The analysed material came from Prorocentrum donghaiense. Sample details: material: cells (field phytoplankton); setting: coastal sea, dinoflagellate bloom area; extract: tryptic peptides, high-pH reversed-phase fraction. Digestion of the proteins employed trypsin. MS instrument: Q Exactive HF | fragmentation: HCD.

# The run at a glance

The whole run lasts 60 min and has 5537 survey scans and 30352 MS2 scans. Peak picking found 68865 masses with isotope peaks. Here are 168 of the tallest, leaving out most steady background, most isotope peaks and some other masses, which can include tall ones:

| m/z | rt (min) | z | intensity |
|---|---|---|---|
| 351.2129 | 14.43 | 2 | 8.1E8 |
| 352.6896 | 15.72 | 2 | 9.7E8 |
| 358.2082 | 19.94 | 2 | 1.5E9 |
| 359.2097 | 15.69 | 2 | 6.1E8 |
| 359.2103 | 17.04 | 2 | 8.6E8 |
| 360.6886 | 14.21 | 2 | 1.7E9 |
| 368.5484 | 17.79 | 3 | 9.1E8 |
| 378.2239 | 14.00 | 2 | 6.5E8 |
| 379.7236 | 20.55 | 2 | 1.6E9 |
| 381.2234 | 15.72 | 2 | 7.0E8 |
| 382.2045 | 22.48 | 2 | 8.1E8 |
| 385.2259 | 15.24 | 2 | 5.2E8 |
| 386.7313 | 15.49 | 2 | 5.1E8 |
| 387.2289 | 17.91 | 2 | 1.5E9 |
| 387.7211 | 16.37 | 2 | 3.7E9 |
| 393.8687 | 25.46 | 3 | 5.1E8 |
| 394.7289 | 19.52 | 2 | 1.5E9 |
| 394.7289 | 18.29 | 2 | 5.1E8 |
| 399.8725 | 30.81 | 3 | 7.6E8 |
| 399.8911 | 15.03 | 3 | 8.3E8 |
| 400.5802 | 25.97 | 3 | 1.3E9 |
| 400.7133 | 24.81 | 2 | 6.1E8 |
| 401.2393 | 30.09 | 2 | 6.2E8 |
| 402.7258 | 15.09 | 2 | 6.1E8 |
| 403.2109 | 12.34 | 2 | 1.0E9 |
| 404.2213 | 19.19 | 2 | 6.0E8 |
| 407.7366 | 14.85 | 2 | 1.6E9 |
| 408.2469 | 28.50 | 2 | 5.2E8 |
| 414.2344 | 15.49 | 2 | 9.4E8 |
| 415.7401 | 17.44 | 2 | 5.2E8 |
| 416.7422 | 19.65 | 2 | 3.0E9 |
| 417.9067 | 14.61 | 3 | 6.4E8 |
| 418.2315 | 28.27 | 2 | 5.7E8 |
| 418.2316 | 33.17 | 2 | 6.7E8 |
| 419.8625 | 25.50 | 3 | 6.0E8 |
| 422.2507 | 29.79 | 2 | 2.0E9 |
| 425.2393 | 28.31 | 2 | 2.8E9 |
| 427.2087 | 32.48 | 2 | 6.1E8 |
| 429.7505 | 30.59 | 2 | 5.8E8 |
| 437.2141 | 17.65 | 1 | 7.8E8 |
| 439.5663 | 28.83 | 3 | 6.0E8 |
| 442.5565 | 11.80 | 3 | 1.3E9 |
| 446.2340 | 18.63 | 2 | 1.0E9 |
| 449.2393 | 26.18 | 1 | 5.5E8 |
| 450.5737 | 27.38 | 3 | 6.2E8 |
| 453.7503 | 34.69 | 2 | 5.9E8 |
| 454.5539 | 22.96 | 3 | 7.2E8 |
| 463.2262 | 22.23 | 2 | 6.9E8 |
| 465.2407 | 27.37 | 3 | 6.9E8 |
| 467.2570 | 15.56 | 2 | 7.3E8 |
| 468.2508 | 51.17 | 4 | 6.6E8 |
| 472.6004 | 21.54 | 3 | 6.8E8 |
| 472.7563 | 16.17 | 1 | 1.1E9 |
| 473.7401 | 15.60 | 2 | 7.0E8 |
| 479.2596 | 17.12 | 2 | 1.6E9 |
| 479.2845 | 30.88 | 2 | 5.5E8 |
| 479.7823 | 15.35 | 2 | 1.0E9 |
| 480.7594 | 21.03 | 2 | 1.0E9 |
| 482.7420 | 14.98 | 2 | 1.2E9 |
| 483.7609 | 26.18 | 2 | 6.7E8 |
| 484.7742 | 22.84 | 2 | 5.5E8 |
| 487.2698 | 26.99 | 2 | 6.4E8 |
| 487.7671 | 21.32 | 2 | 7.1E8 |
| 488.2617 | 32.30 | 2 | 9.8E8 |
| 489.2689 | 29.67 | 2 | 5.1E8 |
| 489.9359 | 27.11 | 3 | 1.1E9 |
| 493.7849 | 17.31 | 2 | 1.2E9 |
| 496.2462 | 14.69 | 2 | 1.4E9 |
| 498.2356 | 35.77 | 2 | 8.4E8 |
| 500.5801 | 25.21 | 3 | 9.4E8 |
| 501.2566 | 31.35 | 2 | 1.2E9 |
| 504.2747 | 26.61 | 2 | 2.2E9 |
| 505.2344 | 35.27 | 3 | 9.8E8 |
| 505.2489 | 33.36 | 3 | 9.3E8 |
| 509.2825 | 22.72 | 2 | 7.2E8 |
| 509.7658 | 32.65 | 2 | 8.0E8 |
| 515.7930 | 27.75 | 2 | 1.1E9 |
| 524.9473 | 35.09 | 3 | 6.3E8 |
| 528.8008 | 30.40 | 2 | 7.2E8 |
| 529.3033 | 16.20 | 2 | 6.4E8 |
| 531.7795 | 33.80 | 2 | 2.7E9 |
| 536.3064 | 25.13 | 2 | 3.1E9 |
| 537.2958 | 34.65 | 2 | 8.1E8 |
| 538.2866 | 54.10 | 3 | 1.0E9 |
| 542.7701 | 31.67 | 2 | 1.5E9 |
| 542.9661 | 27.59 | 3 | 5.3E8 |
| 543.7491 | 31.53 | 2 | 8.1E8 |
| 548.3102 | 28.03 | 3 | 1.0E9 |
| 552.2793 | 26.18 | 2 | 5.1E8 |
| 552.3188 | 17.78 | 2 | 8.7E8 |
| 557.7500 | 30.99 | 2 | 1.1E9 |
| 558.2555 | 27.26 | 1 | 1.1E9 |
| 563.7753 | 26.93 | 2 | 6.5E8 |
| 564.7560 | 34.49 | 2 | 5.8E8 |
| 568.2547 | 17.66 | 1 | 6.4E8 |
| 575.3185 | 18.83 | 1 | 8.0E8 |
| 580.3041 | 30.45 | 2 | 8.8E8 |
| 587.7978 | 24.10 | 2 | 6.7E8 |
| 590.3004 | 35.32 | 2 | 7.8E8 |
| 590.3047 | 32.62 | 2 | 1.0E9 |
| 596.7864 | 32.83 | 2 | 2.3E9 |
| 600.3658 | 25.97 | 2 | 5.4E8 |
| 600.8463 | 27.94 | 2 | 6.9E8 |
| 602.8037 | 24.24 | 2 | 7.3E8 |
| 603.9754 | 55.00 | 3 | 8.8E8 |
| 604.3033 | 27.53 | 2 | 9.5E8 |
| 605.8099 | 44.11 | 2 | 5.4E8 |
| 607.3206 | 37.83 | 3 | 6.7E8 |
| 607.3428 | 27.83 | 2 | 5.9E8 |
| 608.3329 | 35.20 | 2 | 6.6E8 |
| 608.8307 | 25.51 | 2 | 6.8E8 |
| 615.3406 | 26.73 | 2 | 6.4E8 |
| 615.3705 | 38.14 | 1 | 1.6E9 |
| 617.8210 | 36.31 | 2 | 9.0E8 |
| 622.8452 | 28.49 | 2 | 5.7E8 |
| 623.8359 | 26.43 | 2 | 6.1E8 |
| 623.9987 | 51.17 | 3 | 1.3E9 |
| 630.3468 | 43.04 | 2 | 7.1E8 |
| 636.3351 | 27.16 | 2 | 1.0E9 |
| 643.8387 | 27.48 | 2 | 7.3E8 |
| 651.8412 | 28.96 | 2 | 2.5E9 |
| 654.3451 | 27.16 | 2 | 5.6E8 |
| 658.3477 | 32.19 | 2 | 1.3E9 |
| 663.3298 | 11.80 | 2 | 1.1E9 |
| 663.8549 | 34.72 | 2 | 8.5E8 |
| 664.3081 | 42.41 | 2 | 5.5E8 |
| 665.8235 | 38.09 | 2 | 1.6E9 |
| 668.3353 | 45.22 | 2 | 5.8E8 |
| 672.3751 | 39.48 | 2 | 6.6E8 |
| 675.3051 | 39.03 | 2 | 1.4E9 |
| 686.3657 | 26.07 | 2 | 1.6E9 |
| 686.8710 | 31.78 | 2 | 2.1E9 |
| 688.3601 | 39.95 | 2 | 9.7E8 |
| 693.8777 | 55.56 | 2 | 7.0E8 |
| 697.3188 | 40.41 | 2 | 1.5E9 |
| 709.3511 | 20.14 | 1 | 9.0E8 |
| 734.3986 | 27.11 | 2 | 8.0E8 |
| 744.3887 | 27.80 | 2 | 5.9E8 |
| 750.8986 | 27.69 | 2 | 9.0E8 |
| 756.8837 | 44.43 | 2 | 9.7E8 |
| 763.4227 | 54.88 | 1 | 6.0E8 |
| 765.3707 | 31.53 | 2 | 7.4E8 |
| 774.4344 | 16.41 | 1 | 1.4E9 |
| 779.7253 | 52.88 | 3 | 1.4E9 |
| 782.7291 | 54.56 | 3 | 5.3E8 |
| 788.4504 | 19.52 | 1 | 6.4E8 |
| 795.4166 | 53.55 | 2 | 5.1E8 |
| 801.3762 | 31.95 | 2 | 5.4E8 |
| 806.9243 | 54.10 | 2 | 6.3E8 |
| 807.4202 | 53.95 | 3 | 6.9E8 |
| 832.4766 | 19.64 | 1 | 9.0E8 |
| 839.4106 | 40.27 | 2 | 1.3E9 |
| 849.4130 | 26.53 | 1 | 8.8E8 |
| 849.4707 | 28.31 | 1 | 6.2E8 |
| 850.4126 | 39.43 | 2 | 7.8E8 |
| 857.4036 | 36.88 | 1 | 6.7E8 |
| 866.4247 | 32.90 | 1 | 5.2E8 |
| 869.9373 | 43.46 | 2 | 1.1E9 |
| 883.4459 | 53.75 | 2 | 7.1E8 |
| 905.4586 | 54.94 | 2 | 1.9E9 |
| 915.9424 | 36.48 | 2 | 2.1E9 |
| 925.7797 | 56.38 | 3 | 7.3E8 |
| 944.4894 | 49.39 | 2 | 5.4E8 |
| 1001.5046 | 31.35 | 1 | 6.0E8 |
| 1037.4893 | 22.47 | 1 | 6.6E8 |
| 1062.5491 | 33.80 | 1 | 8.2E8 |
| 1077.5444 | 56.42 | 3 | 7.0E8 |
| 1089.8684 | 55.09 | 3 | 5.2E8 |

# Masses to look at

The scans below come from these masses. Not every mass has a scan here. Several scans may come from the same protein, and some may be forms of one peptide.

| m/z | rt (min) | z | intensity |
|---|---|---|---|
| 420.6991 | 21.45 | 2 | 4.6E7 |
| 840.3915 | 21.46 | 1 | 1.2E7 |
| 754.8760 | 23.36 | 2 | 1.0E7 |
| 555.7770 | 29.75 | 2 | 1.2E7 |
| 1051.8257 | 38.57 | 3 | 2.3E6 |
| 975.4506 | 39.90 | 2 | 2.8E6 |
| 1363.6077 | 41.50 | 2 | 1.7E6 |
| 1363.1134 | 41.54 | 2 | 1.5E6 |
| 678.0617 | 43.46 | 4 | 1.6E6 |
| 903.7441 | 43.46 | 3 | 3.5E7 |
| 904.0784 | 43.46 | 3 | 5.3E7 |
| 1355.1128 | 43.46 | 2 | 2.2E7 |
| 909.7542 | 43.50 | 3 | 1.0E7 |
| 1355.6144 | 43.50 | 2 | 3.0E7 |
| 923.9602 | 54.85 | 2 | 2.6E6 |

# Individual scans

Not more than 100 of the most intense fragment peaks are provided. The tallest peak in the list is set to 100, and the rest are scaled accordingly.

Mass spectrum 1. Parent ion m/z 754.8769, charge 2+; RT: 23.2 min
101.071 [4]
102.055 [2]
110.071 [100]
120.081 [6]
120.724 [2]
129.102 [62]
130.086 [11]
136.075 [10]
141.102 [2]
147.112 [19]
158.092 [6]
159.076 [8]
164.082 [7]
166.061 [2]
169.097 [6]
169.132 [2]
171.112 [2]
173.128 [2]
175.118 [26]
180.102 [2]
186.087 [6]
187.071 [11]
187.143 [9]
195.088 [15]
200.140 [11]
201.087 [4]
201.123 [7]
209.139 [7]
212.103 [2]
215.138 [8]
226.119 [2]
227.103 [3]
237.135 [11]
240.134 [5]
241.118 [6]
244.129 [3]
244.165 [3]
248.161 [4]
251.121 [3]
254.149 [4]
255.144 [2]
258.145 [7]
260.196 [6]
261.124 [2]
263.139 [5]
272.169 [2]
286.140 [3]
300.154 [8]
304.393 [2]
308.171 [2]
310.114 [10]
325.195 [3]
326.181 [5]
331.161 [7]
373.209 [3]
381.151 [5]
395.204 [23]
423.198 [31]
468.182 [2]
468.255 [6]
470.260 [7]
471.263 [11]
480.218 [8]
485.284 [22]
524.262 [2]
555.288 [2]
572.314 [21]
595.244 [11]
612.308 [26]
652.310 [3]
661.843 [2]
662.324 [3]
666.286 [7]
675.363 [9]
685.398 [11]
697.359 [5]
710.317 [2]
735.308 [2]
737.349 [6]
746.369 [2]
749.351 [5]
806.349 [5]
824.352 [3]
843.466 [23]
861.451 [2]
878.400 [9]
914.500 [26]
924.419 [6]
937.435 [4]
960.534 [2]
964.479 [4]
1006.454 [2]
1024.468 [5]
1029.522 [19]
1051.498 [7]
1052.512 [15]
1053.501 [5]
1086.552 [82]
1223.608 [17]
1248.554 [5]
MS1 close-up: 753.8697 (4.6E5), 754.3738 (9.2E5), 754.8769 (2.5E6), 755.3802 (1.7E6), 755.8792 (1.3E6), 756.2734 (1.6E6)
Peptide candidates:
1. N[+0.9840]AVHGDASALSPGGVR | near certain, 99%
From: Serine hydroxymethyltransferase (PCOR1329_LOCUS19714, A0ABN9RD96, Prorocentrum cordatum)
Peak assignments:
175.118 → y1
485.284 → y5
572.314 → y6
685.398 → y7
843.466 → y9
914.500 → y10
1029.522 → y11
1086.552 → y12
1223.608 → y13
612.308 → y13(2+)
661.843 → y14(2+)
697.359 → y15(2+)
187.071 → b2
286.140 → b3
423.198 → b4
480.218 → b5
595.244 → b6
666.286 → b7
824.352 → b9
937.435 → b10
1024.468 → b11
158.092 → y1-NH3
468.255 → y5-NH3
555.288 → y6-NH3
735.308 → b8-H2O
1006.454 → b11-H2O
159.076 → a2
258.145 → a3
395.204 → a4
171.112 → internal AV
173.128 → internal LS-CO
195.088 → internal HG
201.123 → internal LS
209.139 → internal VH-CO
212.103 → internal PGG
237.135 → internal VH
308.171 → internal AVH
310.114 → internal HGD
381.151 → internal HGDA
110.071 → imm(H)

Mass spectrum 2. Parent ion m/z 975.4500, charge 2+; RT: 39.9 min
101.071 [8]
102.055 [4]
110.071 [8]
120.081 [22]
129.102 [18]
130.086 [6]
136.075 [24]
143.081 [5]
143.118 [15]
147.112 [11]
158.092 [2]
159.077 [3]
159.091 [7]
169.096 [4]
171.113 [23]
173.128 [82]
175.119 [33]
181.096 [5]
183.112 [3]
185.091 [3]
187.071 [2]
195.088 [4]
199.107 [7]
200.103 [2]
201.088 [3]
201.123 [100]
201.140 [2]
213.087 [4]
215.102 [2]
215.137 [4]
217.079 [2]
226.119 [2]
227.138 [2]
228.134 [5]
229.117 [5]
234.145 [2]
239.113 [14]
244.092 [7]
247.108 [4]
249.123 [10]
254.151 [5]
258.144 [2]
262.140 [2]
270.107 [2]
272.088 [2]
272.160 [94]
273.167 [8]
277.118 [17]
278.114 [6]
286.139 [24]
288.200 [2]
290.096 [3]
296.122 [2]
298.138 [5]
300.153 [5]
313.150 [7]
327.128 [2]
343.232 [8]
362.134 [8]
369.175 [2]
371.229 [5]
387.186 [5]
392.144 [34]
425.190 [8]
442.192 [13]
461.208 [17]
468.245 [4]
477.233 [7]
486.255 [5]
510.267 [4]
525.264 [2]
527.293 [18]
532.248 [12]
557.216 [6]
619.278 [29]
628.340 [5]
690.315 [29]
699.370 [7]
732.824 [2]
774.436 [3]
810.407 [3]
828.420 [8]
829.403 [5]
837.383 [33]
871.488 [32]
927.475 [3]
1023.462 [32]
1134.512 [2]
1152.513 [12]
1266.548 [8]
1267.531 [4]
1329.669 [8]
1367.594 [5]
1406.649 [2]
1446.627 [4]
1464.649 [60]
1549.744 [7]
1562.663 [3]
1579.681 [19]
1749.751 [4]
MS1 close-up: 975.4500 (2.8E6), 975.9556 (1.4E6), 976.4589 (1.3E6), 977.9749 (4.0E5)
Peptide candidates:
1. TVAVDPTNEWFASAGNDR | near certain, 99%
From: Uncharacterized protein (PCOR1329_LOCUS15451, A0ABN9QYN7, Prorocentrum cordatum)
Peak assignments:
175.119 → y1
461.208 → y4
532.248 → y5
619.278 → y6
690.315 → y7
837.383 → y8
1023.462 → y9
1152.513 → y10
1266.548 → y11
1367.594 → y12
1464.649 → y13
732.824 → y13(2+)
1579.681 → y14
201.123 → b2
272.160 → b3
371.229 → b4
486.255 → b5
158.092 → y1-NH3
1446.627 → y13-H2O
183.112 → b2-H2O
254.151 → b3-H2O
468.245 → b5-H2O
173.128 → a2
343.232 → a4
143.118 → internal VA-CO
159.077 → internal AS
171.113 → internal VA
181.096 → internal PT-H2O
185.091 → internal DP-CO
199.107 → internal PT
213.087 → internal DP
215.102 → internal VD
244.092 → internal NE
286.139 → internal AVD
313.150 → internal PTN
442.192 → internal PTNE
102.055 → imm(E)
120.081 → imm(F)
159.091 → imm(W)

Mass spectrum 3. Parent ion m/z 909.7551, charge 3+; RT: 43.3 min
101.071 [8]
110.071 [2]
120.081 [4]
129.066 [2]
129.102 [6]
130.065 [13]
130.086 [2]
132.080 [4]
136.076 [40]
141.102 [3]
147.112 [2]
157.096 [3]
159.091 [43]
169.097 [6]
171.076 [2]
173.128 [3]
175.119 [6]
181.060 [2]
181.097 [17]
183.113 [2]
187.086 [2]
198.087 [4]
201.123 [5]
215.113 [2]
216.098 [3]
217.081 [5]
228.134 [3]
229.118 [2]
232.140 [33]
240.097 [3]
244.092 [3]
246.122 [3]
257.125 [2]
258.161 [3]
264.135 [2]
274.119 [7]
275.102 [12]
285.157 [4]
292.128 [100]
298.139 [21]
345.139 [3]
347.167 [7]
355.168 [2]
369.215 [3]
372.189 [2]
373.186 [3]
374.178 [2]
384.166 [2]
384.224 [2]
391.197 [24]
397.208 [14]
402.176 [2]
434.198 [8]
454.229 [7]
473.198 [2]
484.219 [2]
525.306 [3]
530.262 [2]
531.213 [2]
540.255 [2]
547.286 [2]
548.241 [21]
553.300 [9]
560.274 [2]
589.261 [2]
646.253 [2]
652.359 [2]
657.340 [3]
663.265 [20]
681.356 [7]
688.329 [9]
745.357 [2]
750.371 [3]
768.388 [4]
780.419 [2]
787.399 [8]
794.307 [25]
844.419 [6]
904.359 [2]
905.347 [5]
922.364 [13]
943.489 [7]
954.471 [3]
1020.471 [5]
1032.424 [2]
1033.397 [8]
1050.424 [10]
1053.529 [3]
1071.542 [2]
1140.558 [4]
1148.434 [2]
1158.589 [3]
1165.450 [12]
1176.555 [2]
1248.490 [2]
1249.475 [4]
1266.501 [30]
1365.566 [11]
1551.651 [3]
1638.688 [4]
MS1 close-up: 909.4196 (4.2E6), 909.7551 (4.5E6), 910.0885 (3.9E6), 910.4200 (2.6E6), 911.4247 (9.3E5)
Peptide candidates:
1. YQVPAEVGVQSW[+15.9949]VTDQQMDNSDGR picked at isotope +2 | very likely, 90%
From: 60S ribosomal protein L27 (PCOR1329_LOCUS39326, A0ABN9TIU4, Prorocentrum cordatum)
Peak assignments:
175.119 → y1
232.140 → y2
347.167 → y3
434.198 → y4
548.241 → y5
663.265 → y6
794.307 → y7
922.364 → y8
1050.424 → y9
1165.450 → y10
1266.501 → y11
1365.566 → y12
292.128 → b2
391.197 → b3
688.329 → b6
787.399 → b7
844.419 → b8
943.489 → b9
1071.542 → b10
215.113 → y2-NH3
531.213 → y5-NH3
904.359 → y8-H2O
905.347 → y8-NH3
1033.397 → y9-NH3
1148.434 → y10-NH3
1248.490 → y11-H2O
1249.475 → y11-NH3
274.119 → b2-H2O
275.102 → b2-NH3
373.186 → b3-H2O
1053.529 → b10-H2O
1140.558 → b11-H2O
264.135 → a2
129.102 → internal VG-CO
141.102 → internal PA-CO
157.096 → internal VG
169.097 → internal PA
173.128 → internal VT-CO
183.113 → internal VT-H2O
198.087 → internal QS-H2O
201.123 → internal VT
216.098 → internal QS
217.081 → internal TD
228.134 → internal QV
229.118 → internal EV
244.092 → internal DQ
257.125 → internal QQ
285.157 → internal GVQ
298.139 → internal PAE
345.139 → internal TDQ
372.189 → internal GVQS
384.224 → internal VGVQ
397.208 → internal VPAE
454.229 → internal PAEVG
473.198 → internal TDQQ
553.300 → internal PAEVGV
101.071 → imm(Q)
136.076 → imm(Y)
159.091 → imm(W)

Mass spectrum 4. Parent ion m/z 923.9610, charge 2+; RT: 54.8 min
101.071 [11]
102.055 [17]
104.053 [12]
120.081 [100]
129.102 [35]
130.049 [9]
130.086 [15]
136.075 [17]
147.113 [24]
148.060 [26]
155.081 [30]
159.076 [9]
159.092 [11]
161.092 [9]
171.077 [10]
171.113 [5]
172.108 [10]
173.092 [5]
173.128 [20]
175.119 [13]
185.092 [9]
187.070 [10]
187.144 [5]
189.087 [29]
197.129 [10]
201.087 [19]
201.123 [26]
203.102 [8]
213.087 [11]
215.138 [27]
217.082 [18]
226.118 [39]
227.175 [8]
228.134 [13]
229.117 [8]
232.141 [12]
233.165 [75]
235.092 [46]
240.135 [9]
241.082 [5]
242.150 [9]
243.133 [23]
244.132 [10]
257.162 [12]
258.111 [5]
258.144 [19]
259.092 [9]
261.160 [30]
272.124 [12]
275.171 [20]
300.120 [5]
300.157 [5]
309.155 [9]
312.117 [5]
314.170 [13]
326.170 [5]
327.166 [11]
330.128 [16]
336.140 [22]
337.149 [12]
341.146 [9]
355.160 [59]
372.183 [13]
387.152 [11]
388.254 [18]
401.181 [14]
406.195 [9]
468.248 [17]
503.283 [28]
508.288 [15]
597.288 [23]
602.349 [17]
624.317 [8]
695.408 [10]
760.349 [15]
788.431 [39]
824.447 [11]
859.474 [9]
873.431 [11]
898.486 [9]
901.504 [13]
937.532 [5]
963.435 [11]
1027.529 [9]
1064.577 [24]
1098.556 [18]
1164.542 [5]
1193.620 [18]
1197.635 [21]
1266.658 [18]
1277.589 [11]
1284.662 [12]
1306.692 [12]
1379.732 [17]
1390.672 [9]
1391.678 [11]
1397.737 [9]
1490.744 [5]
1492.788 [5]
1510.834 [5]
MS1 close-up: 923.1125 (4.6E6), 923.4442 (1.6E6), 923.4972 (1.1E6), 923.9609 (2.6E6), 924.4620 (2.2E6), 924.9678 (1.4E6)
Peptide candidates:
1. DAPGAELEYIWVDIQK | near certain, 99%
From: Methyltransferase type 11 domain-containing protein (PCOR1329_LOCUS77893, A0ABN9XQ27, Prorocentrum cordatum)
Peak assignments:
147.113 → y1
275.171 → y2
388.254 → y3
503.283 → y4
602.349 → y5
788.431 → y6
901.504 → y7
1064.577 → y8
1193.620 → y9
1306.692 → y10
187.070 → b2
341.146 → b4
129.102 → y1-H2O
130.086 → y1-NH3
257.162 → y2-H2O
258.144 → y2-NH3
159.076 → a2
101.071 → imm(Q)
102.055 → imm(E)
136.075 → imm(Y)
159.092 → imm(W)

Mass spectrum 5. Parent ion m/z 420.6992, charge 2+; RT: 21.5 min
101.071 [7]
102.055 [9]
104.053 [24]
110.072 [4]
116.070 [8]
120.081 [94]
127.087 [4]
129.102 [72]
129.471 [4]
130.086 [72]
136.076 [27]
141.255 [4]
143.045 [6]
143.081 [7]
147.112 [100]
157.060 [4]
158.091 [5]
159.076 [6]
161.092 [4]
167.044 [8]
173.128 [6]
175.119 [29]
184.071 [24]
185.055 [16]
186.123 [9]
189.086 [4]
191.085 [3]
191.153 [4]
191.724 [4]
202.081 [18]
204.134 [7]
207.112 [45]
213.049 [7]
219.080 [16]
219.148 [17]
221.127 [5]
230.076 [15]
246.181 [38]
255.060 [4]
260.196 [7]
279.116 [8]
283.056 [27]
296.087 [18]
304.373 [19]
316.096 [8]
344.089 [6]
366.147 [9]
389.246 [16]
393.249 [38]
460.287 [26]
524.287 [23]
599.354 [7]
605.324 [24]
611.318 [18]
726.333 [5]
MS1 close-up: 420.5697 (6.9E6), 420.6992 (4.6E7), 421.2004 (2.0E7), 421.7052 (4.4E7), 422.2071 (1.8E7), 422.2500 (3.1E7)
Peptide candidates:
1. NDSMFVK | very likely, 85%
From: Glucose-6-phosphate isomerase (PCOR1329_LOCUS63349, A0ABN9W589, Prorocentrum cordatum)
Peak assignments:
147.112 → y1
246.181 → y2
393.249 → y3
524.287 → y4
611.318 → y5
230.076 → b2
129.102 → y1-H2O
130.086 → y1-NH3
213.049 → b2-NH3
202.081 → a2
191.085 → internal SM-CO
219.080 → internal SM
279.116 → internal MF
366.147 → internal SMF
104.053 → imm(M)
120.081 → imm(F)

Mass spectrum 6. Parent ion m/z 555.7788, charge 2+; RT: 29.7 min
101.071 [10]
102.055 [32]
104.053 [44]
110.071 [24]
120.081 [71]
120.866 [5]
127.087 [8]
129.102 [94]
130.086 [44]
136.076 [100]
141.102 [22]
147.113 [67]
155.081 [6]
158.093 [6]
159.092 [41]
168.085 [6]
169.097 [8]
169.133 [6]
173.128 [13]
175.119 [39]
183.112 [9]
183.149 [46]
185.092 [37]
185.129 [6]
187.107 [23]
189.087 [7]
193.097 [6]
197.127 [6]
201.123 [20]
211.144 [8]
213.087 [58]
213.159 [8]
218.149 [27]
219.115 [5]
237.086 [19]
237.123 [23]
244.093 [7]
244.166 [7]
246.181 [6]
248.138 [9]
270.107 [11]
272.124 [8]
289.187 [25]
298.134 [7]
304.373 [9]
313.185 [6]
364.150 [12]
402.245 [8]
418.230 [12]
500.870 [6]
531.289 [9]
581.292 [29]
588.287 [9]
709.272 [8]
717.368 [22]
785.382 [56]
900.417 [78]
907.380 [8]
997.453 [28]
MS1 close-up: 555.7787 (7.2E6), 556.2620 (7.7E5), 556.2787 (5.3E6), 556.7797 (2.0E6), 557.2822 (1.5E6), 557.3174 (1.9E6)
Peptide candidates:
1. LPDGFYEAAK | near certain, 99%
From: Serine hydroxymethyltransferase (PCOR1329_LOCUS19714, A0ABN9RD96, Prorocentrum cordatum)
Peak assignments:
147.113 → y1
218.149 → y2
289.187 → y3
418.230 → y4
581.292 → y5
785.382 → y7
997.453 → y9
211.144 → b2
129.102 → y1-H2O
130.086 → y1-NH3
201.123 → y2-NH3
183.149 → a2
185.092 → internal PD-CO
213.087 → internal PD
270.107 → internal PDG
272.124 → internal EAA
364.150 → internal YEA
102.055 → imm(E)
120.081 → imm(F)
136.076 → imm(Y)

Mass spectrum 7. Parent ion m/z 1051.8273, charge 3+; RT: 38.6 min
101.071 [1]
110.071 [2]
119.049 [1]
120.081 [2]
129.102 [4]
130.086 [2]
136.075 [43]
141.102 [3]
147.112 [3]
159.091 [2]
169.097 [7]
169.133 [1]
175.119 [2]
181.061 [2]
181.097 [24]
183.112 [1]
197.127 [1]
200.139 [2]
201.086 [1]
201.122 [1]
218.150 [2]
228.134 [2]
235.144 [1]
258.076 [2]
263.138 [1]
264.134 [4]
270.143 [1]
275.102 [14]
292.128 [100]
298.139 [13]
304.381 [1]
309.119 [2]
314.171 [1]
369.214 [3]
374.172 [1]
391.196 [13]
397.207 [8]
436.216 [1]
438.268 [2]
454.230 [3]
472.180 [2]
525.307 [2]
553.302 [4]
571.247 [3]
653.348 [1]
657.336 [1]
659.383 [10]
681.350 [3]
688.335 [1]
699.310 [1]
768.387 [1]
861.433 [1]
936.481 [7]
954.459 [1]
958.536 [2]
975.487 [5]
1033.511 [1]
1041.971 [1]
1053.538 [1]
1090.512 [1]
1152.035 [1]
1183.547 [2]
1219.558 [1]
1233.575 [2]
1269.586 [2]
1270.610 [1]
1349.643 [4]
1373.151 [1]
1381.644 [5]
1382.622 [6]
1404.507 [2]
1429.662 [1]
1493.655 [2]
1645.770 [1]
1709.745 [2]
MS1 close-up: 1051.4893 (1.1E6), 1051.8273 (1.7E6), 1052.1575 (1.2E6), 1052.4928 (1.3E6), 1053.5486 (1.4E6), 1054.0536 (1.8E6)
Peptide candidates:
1. YQVPAEVGVQSWVTDQQM[+15.9949]DNSDGRVEAK picked at isotope +1 | very likely, 90%
From: 60S ribosomal protein L27 (PCOR1329_LOCUS39326, A0ABN9TIU4, Prorocentrum cordatum)
Peak assignments:
147.112 → y1
218.150 → y2
659.383 → y6
861.433 → y8
975.487 → y9
1090.512 → y10
1493.655 → y13
1709.745 → y15
1183.547 → y21(2+)
1381.644 → y25(2+)
292.128 → b2
391.196 → b3
688.335 → b6
129.102 → y1-H2O
130.086 → y1-NH3
200.139 → y2-H2O
201.122 → y2-NH3
1429.662 → y13-CH4SO
1349.643 → y25-CH4SO(2+)
275.102 → b2-NH3
374.172 → b3-NH3
1053.538 → b10-H2O
264.134 → a2
141.102 → internal PA-CO
169.097 → internal PA
169.133 → internal VP-CO
197.127 → internal VP
201.086 → internal AE
228.134 → internal QV
298.139 → internal PAE
397.207 → internal VPAE
454.230 → internal PAEVG
101.071 → imm(Q)
136.075 → imm(Y)
159.091 → imm(W)

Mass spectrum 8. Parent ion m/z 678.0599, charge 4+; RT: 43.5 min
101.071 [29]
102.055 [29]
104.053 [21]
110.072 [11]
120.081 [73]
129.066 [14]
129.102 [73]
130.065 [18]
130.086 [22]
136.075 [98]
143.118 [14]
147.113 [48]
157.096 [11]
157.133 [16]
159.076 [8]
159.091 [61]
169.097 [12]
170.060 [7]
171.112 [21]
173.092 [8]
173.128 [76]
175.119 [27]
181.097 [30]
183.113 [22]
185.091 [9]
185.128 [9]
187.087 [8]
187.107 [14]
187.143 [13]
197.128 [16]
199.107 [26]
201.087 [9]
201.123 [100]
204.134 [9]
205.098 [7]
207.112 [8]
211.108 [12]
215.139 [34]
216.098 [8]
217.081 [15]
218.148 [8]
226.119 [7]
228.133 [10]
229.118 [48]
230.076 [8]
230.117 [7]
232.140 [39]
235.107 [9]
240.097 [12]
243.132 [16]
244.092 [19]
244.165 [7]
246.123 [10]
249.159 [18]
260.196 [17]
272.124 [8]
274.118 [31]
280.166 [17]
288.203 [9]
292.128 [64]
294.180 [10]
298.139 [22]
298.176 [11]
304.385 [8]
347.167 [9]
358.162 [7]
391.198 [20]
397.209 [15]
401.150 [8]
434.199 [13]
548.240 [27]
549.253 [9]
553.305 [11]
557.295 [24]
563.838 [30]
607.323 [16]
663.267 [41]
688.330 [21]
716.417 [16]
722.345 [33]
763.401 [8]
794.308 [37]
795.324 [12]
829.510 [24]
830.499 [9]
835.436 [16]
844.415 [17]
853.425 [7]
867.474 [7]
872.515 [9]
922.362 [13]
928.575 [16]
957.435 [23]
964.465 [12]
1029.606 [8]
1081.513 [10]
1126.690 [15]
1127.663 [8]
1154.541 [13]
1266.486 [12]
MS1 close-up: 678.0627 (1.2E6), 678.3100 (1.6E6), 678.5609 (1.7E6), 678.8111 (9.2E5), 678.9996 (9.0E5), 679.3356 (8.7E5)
Peptide candidates:
1. YQVPAEVGVQSWVTDQQMDNSDGR | near certain, 99%
From: 60S ribosomal protein L27 (PCOR1329_LOCUS39326, A0ABN9TIU4, Prorocentrum cordatum)
Peak assignments:
175.119 → y1
232.140 → y2
347.167 → y3
434.199 → y4
548.240 → y5
663.267 → y6
794.308 → y7
922.362 → y8
1266.486 → y11
292.128 → b2
391.198 → b3
688.330 → b6
844.415 → b8
274.118 → b2-H2O
298.139 → internal PAE
397.209 → internal VPAE
101.071 → imm(Q)
102.055 → imm(E)
104.053 → imm(M)
136.075 → imm(Y)
159.091 → imm(W)

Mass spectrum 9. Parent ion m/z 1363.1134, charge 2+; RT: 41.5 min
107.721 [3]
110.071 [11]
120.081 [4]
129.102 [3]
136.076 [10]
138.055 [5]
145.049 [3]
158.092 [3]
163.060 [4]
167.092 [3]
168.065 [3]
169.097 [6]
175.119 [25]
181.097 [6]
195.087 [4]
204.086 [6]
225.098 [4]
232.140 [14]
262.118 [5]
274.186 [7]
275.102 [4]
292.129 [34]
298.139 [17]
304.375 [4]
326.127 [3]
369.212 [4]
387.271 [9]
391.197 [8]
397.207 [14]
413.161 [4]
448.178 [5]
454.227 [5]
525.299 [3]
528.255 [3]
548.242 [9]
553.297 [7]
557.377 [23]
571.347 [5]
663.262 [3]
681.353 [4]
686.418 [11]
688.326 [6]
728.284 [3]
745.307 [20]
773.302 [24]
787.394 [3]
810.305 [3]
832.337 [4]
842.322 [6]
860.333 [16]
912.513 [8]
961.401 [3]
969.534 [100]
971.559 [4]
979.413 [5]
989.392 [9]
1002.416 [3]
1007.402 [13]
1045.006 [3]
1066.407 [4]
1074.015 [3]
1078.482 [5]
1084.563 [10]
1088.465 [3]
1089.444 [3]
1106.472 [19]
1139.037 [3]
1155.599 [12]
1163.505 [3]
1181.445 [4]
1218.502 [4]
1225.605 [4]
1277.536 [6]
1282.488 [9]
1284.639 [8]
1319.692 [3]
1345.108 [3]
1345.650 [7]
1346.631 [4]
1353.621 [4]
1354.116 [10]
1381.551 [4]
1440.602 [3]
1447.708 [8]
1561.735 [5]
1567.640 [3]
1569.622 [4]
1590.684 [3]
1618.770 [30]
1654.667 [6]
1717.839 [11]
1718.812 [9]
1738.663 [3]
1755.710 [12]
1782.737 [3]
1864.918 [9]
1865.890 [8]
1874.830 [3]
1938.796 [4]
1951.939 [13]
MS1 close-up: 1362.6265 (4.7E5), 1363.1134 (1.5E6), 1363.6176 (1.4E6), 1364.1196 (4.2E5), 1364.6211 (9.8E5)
Against scan 8, the neutral mass is about 16.00 Da heavier. Recurring here: that scan's b2, b3, b6, y1, y2, y5 and y6. Shifted by that mass: scan 8's y7 to 810.305, y11 to 1282.488.
Peptide candidates:
1. YQVPAEVGVQSWVTDQQM[+15.9949]DNSDGR | near certain, 99%
From: 60S ribosomal protein L27 (PCOR1329_LOCUS39326, A0ABN9TIU4, Prorocentrum cordatum)
Peak assignments:
175.119 → y1
232.140 → y2
548.242 → y5
663.262 → y6
810.305 → y7
1066.407 → y9
1181.445 → y10
1282.488 → y11
1381.551 → y12
1567.640 → y13
1654.667 → y14
1782.737 → y15
1938.796 → y17
292.129 → b2
391.197 → b3
688.326 → b6
787.394 → b7
158.092 → y1-NH3
1002.416 → y9-CH4SO
1218.502 → y11-CH4SO
1874.830 → y17-CH4SO
961.401 → y17-NH3(2+)
275.102 → b2-NH3
1354.116 → parent-H2O(2+)
298.139 → internal PAE
397.207 → internal VPAE
454.227 → internal PAEVG
553.297 → internal PAEVGV
136.076 → imm(Y)

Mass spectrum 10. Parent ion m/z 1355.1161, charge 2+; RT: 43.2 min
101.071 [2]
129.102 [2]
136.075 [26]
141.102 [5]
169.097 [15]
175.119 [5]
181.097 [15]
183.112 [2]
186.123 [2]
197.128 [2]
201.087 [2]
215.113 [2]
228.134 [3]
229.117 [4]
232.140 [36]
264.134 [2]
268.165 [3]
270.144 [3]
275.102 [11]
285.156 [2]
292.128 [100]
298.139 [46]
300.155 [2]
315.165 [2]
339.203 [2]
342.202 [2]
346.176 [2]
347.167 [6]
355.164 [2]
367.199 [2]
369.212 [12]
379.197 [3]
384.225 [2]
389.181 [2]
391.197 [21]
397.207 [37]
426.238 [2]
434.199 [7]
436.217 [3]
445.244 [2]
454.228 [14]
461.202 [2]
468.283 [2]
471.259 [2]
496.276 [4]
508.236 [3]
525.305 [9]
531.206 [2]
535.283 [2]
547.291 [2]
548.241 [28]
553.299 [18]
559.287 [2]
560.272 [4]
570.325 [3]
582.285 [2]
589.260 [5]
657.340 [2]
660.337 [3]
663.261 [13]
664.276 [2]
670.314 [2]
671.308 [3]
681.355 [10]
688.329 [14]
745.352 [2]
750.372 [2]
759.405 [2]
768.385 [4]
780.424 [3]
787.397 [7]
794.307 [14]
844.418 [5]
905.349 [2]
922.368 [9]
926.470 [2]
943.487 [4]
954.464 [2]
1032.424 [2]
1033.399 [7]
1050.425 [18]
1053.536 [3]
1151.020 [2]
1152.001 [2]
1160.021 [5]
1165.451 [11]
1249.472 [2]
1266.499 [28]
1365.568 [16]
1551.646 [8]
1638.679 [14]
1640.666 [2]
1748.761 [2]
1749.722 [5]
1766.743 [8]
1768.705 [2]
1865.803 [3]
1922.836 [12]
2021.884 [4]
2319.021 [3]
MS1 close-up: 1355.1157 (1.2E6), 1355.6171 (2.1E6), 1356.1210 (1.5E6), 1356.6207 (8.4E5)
Same neutral mass as scan 8, in a different charge state and at about the same time. Shared peaks include scan 8's y2, y3, y4, y5, y6, y7, y8 and y11.
Peptide candidates:
1. YQVPAEVGVQSWVTDQQMDNSDGR | near certain, 99%
From: 60S ribosomal protein L27 (PCOR1329_LOCUS39326, A0ABN9TIU4, Prorocentrum cordatum)
Peak assignments:
175.119 → y1
232.140 → y2
347.167 → y3
434.199 → y4
548.241 → y5
663.261 → y6
794.307 → y7
922.368 → y8
1050.425 → y9
1165.451 → y10
1266.499 → y11
1365.568 → y12
1551.646 → y13
1638.679 → y14
1766.743 → y15
1865.803 → y16
1922.836 → y17
2021.884 → y18
2319.021 → y21
1160.021 → y21(2+)
292.128 → b2
391.197 → b3
559.287 → b5
688.329 → b6
787.397 → b7
844.418 → b8
943.487 → b9
215.113 → y2-NH3
1033.399 → y9-NH3
1249.472 → y11-NH3
1749.722 → y15-NH3
1151.020 → y21-H2O(2+)
275.102 → b2-NH3
670.314 → b6-H2O
671.308 → b6-NH3
1053.536 → b10-H2O
264.134 → a2
660.337 → a6
759.405 → a7
141.102 → internal PA-CO
169.097 → internal PA
197.128 → internal VP
201.087 → internal AE
228.134 → internal QV
229.117 → internal EV
268.165 → internal VPA
285.156 → internal GVQ
298.139 → internal PAE
300.155 → internal AEV
315.165 → internal VQS
384.225 → internal VGVQ
397.207 → internal VPAE
454.228 → internal PAEVG
553.299 → internal PAEVGV
101.071 → imm(Q)
136.075 → imm(Y)

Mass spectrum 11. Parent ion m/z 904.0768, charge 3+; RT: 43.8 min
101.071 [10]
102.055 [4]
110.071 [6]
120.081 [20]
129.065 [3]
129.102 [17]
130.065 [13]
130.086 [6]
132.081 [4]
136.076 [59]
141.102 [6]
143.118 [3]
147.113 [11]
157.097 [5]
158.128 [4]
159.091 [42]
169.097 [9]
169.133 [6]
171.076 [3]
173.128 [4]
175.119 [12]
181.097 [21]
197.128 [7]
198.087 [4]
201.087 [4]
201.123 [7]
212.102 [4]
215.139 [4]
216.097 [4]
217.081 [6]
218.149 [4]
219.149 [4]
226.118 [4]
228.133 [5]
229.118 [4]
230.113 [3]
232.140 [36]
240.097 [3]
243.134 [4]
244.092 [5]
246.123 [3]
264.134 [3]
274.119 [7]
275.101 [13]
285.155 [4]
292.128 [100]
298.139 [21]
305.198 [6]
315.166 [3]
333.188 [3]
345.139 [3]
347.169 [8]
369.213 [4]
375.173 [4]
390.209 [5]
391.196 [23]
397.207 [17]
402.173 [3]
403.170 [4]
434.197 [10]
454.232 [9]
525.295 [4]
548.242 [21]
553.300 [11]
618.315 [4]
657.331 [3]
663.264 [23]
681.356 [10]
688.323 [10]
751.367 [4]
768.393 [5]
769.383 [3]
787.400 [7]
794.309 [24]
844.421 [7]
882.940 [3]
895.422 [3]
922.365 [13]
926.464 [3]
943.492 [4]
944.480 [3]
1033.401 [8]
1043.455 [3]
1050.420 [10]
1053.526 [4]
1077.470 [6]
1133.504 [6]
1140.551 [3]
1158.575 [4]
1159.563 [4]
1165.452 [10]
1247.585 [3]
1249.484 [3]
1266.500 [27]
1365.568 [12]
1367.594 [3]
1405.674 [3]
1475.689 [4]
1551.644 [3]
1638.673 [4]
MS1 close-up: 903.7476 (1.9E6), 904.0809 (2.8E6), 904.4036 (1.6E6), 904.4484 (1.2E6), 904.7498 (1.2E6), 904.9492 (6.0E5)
Peptide candidates:
1. YQVPAEVGVQSWVTDQQMDNSDGR picked at isotope +1 | near certain, 98%
From: 60S ribosomal protein L27 (PCOR1329_LOCUS39326, A0ABN9TIU4, Prorocentrum cordatum)
Peak assignments:
175.119 → y1
232.140 → y2
347.169 → y3
434.197 → y4
548.242 → y5
663.264 → y6
794.309 → y7
922.365 → y8
1050.420 → y9
1165.452 → y10
1266.500 → y11
1365.568 → y12
1551.644 → y13
1638.673 → y14
292.128 → b2
391.196 → b3
688.323 → b6
787.400 → b7
844.421 → b8
943.492 → b9
1158.575 → b11
1033.401 → y9-NH3
1249.484 → y11-NH3
274.119 → b2-H2O
275.101 → b2-NH3
769.383 → b7-H2O
926.464 → b9-NH3
1053.526 → b10-H2O
264.134 → a2
129.102 → internal VG-CO
141.102 → internal PA-CO
157.097 → internal VG
169.097 → internal PA
169.133 → internal VP-CO
173.128 → internal VT-CO
197.128 → internal VP
198.087 → internal QS-H2O
201.087 → internal AE
201.123 → internal VT
216.097 → internal QS
217.081 → internal TD
228.133 → internal QV
229.118 → internal EV
244.092 → internal DQ
285.155 → internal GVQ
298.139 → internal PAE
315.166 → internal VQS
345.139 → internal TDQ
397.207 → internal VPAE
454.232 → internal PAEVG
553.300 → internal PAEVGV
101.071 → imm(Q)
102.055 → imm(E)
136.076 → imm(Y)
159.091 → imm(W)

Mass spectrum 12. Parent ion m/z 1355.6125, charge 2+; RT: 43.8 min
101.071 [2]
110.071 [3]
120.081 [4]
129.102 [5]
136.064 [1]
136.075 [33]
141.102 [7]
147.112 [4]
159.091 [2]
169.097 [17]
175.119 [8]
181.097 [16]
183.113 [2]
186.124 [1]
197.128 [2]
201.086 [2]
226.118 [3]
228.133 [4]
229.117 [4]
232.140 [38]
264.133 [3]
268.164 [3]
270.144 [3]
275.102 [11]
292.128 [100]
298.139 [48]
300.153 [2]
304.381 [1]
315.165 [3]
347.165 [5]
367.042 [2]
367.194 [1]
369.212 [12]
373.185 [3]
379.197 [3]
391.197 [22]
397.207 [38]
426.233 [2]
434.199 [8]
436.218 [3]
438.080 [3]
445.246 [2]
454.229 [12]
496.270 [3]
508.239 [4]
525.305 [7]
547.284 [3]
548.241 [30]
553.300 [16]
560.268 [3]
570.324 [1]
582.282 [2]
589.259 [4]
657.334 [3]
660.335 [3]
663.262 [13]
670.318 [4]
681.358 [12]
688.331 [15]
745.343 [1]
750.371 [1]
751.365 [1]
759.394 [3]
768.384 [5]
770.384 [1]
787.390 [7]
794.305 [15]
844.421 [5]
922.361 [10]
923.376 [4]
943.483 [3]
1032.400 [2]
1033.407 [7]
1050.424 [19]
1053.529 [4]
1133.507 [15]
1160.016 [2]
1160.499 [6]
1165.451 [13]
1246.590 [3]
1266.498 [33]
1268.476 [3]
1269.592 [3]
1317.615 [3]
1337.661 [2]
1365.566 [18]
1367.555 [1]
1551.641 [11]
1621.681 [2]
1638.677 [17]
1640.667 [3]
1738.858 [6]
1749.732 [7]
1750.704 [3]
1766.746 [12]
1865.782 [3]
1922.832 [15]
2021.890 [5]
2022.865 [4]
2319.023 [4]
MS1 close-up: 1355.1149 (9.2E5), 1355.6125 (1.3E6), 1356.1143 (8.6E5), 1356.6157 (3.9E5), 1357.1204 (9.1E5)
Peptide candidates:
1. YQVPAEVGVQSWVTDQQMDNSDGR picked at isotope +1 | near certain, 99%
From: 60S ribosomal protein L27 (PCOR1329_LOCUS39326, A0ABN9TIU4, Prorocentrum cordatum)
Peak assignments:
175.119 → y1
232.140 → y2
347.165 → y3
434.199 → y4
548.241 → y5
663.262 → y6
794.305 → y7
922.361 → y8
1050.424 → y9
1165.451 → y10
1266.498 → y11
1365.566 → y12
1551.641 → y13
1638.677 → y14
1766.746 → y15
1865.782 → y16
1922.832 → y17
2021.890 → y18
2319.023 → y21
1160.016 → y21(2+)
292.128 → b2
391.197 → b3
688.331 → b6
787.390 → b7
844.421 → b8
943.483 → b9
1033.407 → y9-NH3
275.102 → b2-NH3
373.185 → b3-H2O
670.318 → b6-H2O
1053.529 → b10-H2O
264.133 → a2
660.335 → a6
141.102 → internal PA-CO
169.097 → internal PA
197.128 → internal VP
201.086 → internal AE
228.133 → internal QV
229.117 → internal EV
268.164 → internal VPA
298.139 → internal PAE
300.153 → internal AEV
315.165 → internal VQS
397.207 → internal VPAE
454.229 → internal PAEVG
553.300 → internal PAEVGV
101.071 → imm(Q)
136.075 → imm(Y)
159.091 → imm(W)

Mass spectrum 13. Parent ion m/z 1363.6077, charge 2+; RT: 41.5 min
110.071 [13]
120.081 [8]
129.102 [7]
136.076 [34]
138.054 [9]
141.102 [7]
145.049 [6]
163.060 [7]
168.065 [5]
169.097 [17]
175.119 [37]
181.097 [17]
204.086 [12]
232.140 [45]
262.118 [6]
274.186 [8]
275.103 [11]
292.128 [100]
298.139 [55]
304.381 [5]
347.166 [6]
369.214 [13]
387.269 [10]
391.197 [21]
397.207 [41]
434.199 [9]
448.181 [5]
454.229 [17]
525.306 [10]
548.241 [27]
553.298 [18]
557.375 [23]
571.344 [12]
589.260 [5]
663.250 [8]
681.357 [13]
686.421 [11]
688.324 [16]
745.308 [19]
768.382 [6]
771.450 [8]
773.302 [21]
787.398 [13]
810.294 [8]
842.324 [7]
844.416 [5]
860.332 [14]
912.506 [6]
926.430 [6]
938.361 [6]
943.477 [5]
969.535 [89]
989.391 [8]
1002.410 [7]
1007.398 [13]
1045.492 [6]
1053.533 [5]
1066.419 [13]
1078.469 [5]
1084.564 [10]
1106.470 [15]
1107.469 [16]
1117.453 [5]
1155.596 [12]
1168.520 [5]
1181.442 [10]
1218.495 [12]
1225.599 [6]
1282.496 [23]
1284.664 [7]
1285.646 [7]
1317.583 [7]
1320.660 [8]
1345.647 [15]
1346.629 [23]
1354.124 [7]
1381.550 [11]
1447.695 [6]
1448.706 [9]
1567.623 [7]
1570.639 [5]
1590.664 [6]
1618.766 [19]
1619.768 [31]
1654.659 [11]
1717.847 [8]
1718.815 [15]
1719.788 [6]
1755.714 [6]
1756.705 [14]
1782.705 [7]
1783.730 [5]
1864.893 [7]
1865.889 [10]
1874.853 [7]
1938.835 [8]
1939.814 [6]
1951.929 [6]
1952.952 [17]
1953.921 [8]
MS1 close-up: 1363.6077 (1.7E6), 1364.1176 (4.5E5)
Peptide candidates:
1. YQVPAEVGVQSWVTDQQM[+15.9949]DNSDGR picked at isotope +1 | likely, 65%
2. YQVPAEVGVQ[+0.9840]SWVTDQQM[+15.9949]DNSDGR | long shot, 35%
Either deamidation, or the instrument picked a heavier isotope.
From: 60S ribosomal protein L27 (PCOR1329_LOCUS39326, A0ABN9TIU4, Prorocentrum cordatum)
Peak assignments under the best match:
175.119 → y1
232.140 → y2
347.166 → y3
434.199 → y4
548.241 → y5
810.294 → y7
938.361 → y8
1066.419 → y9
1181.442 → y10
1282.496 → y11
1381.550 → y12
1567.623 → y13
1654.659 → y14
1782.705 → y15
1938.835 → y17
292.128 → b2
391.197 → b3
688.324 → b6
787.398 → b7
844.416 → b8
943.477 → b9
1117.453 → y10-CH4SO
1218.495 → y11-CH4SO
1590.664 → y14-CH4SO
275.103 → b2-NH3
1053.533 → b10-H2O
1354.124 → parent-H2O(2+)
298.139 → internal PAE
397.207 → internal VPAE
454.229 → internal PAEVG
553.298 → internal PAEVGV
136.076 → imm(Y)

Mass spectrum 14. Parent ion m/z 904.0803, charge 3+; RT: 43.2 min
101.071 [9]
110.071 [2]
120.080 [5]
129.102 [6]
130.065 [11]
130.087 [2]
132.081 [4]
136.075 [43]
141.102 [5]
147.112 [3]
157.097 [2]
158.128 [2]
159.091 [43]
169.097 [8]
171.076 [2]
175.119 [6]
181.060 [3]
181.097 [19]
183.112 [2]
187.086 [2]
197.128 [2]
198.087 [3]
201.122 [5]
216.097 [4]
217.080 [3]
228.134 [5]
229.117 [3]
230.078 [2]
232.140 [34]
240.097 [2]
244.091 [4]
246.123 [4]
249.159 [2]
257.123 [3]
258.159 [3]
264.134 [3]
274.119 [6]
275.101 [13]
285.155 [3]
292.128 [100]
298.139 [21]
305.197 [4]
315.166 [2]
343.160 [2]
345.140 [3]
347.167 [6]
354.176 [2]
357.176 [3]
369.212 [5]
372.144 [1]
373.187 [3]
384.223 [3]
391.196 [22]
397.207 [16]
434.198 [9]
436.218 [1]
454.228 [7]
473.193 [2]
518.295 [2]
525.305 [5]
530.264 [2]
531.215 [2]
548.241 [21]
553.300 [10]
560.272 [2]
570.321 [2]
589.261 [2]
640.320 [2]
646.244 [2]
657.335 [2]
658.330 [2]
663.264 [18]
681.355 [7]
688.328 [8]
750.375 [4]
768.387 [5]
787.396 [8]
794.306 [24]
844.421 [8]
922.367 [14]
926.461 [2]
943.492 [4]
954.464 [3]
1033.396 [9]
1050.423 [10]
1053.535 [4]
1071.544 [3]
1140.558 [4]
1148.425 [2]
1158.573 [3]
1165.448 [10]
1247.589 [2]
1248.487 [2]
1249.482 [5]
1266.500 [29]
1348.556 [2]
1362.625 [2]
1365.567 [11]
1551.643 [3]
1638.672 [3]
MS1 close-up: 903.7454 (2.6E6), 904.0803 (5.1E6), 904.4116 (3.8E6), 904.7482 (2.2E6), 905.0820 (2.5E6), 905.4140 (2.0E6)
Peptide candidates:
1. YQVPAEVGVQSWVTDQQMDNSDGR picked at isotope +1 | near certain, 99%
From: 60S ribosomal protein L27 (PCOR1329_LOCUS39326, A0ABN9TIU4, Prorocentrum cordatum)
Peak assignments:
175.119 → y1
232.140 → y2
347.167 → y3
434.198 → y4
548.241 → y5
663.264 → y6
794.306 → y7
922.367 → y8
1050.423 → y9
1165.448 → y10
1266.500 → y11
1365.567 → y12
1551.643 → y13
1638.672 → y14
292.128 → b2
391.196 → b3
688.328 → b6
787.396 → b7
844.421 → b8
943.492 → b9
1071.544 → b10
1158.573 → b11
531.215 → y5-NH3
646.244 → y6-NH3
1033.396 → y9-NH3
1148.425 → y10-NH3
1248.487 → y11-H2O
1249.482 → y11-NH3
274.119 → b2-H2O
275.101 → b2-NH3
373.187 → b3-H2O
926.461 → b9-NH3
1053.535 → b10-H2O
1140.558 → b11-H2O
264.134 → a2
129.102 → internal VG-CO
141.102 → internal PA-CO
157.097 → internal VG
169.097 → internal PA
183.112 → internal VT-H2O
197.128 → internal VP
198.087 → internal QS-H2O
201.122 → internal VT
216.097 → internal QS
217.080 → internal TD
228.134 → internal QV
229.117 → internal EV
230.078 → internal DN
244.091 → internal DQ
257.123 → internal QQ
285.155 → internal GVQ
298.139 → internal PAE
315.166 → internal VQS
345.140 → internal TDQ
357.176 → internal AEVG
384.223 → internal VGVQ
397.207 → internal VPAE
454.228 → internal PAEVG
553.300 → internal PAEVGV
101.071 → imm(Q)
136.075 → imm(Y)
159.091 → imm(W)

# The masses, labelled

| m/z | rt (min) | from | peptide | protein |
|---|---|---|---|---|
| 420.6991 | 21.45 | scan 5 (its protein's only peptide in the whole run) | NDSMFVK | Glucose-6-phosphate isomerase (A0ABN9W589) (rests on one peptide) |
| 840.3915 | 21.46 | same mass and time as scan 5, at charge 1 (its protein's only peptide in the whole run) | NDSMFVK | Glucose-6-phosphate isomerase (A0ABN9W589) (rests on one peptide) |
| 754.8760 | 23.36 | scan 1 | N[+0.9840]AVHGDASALSPGGVR | Serine hydroxymethyltransferase (A0ABN9RD96) |
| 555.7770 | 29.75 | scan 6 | LPDGFYEAAK | Serine hydroxymethyltransferase (A0ABN9RD96) |
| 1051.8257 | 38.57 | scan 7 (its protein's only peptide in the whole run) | YQVPAEVGVQSWVTDQQM[+15.9949]DNSDGRVEAK picked at isotope +1 | 60S ribosomal protein L27 (A0ABN9TIU4) (rests on one peptide) |
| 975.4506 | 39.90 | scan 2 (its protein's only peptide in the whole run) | TVAVDPTNEWFASAGNDR | Uncharacterized protein (A0ABN9QYN7) (rests on one peptide) |
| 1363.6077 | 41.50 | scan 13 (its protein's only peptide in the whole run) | YQVPAEVGVQSWVTDQQM[+15.9949]DNSDGR picked at isotope +1 (uncertain) | 60S ribosomal protein L27 (A0ABN9TIU4) (rests on one peptide) |
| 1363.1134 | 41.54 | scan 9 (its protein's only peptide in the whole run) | YQVPAEVGVQSWVTDQQM[+15.9949]DNSDGR | 60S ribosomal protein L27 (A0ABN9TIU4) (rests on one peptide) |
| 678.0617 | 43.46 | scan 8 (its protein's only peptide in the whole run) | YQVPAEVGVQSWVTDQQMDNSDGR | 60S ribosomal protein L27 (A0ABN9TIU4) (rests on one peptide) |
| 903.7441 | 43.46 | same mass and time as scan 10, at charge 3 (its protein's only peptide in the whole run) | YQVPAEVGVQSWVTDQQMDNSDGR | 60S ribosomal protein L27 (A0ABN9TIU4) (rests on one peptide) |
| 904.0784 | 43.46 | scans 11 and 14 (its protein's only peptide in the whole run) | YQVPAEVGVQSWVTDQQMDNSDGR picked at isotope +1 | 60S ribosomal protein L27 (A0ABN9TIU4) (rests on one peptide) |
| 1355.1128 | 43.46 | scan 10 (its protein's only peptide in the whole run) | YQVPAEVGVQSWVTDQQMDNSDGR | 60S ribosomal protein L27 (A0ABN9TIU4) (rests on one peptide) |
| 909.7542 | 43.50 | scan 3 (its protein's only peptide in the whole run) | YQVPAEVGVQSW[+15.9949]VTDQQMDNSDGR picked at isotope +2 | 60S ribosomal protein L27 (A0ABN9TIU4) (rests on one peptide) |
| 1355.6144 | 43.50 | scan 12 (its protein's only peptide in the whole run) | YQVPAEVGVQSWVTDQQMDNSDGR picked at isotope +1 | 60S ribosomal protein L27 (A0ABN9TIU4) (rests on one peptide) |
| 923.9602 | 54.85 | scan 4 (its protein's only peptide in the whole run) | DAPGAELEYIWVDIQK | Methyltransferase type 11 domain-containing protein (A0ABN9XQ27) (rests on one peptide) |

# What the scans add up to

- Scans 1 and 6: 2 peptides of Serine hydroxymethyltransferase (PCOR1329_LOCUS19714, A0ABN9RD96, Prorocentrum cordatum). These scans cover residues 43-52 and 495-510 of its 583 residues.
- Scans 3, 7, 8, 9, 10, 11, 12, 13 and 14: 2 peptides of 60S ribosomal protein L27 (PCOR1329_LOCUS39326, A0ABN9TIU4, Prorocentrum cordatum). These scans cover residues 153-180 of its 215 residues.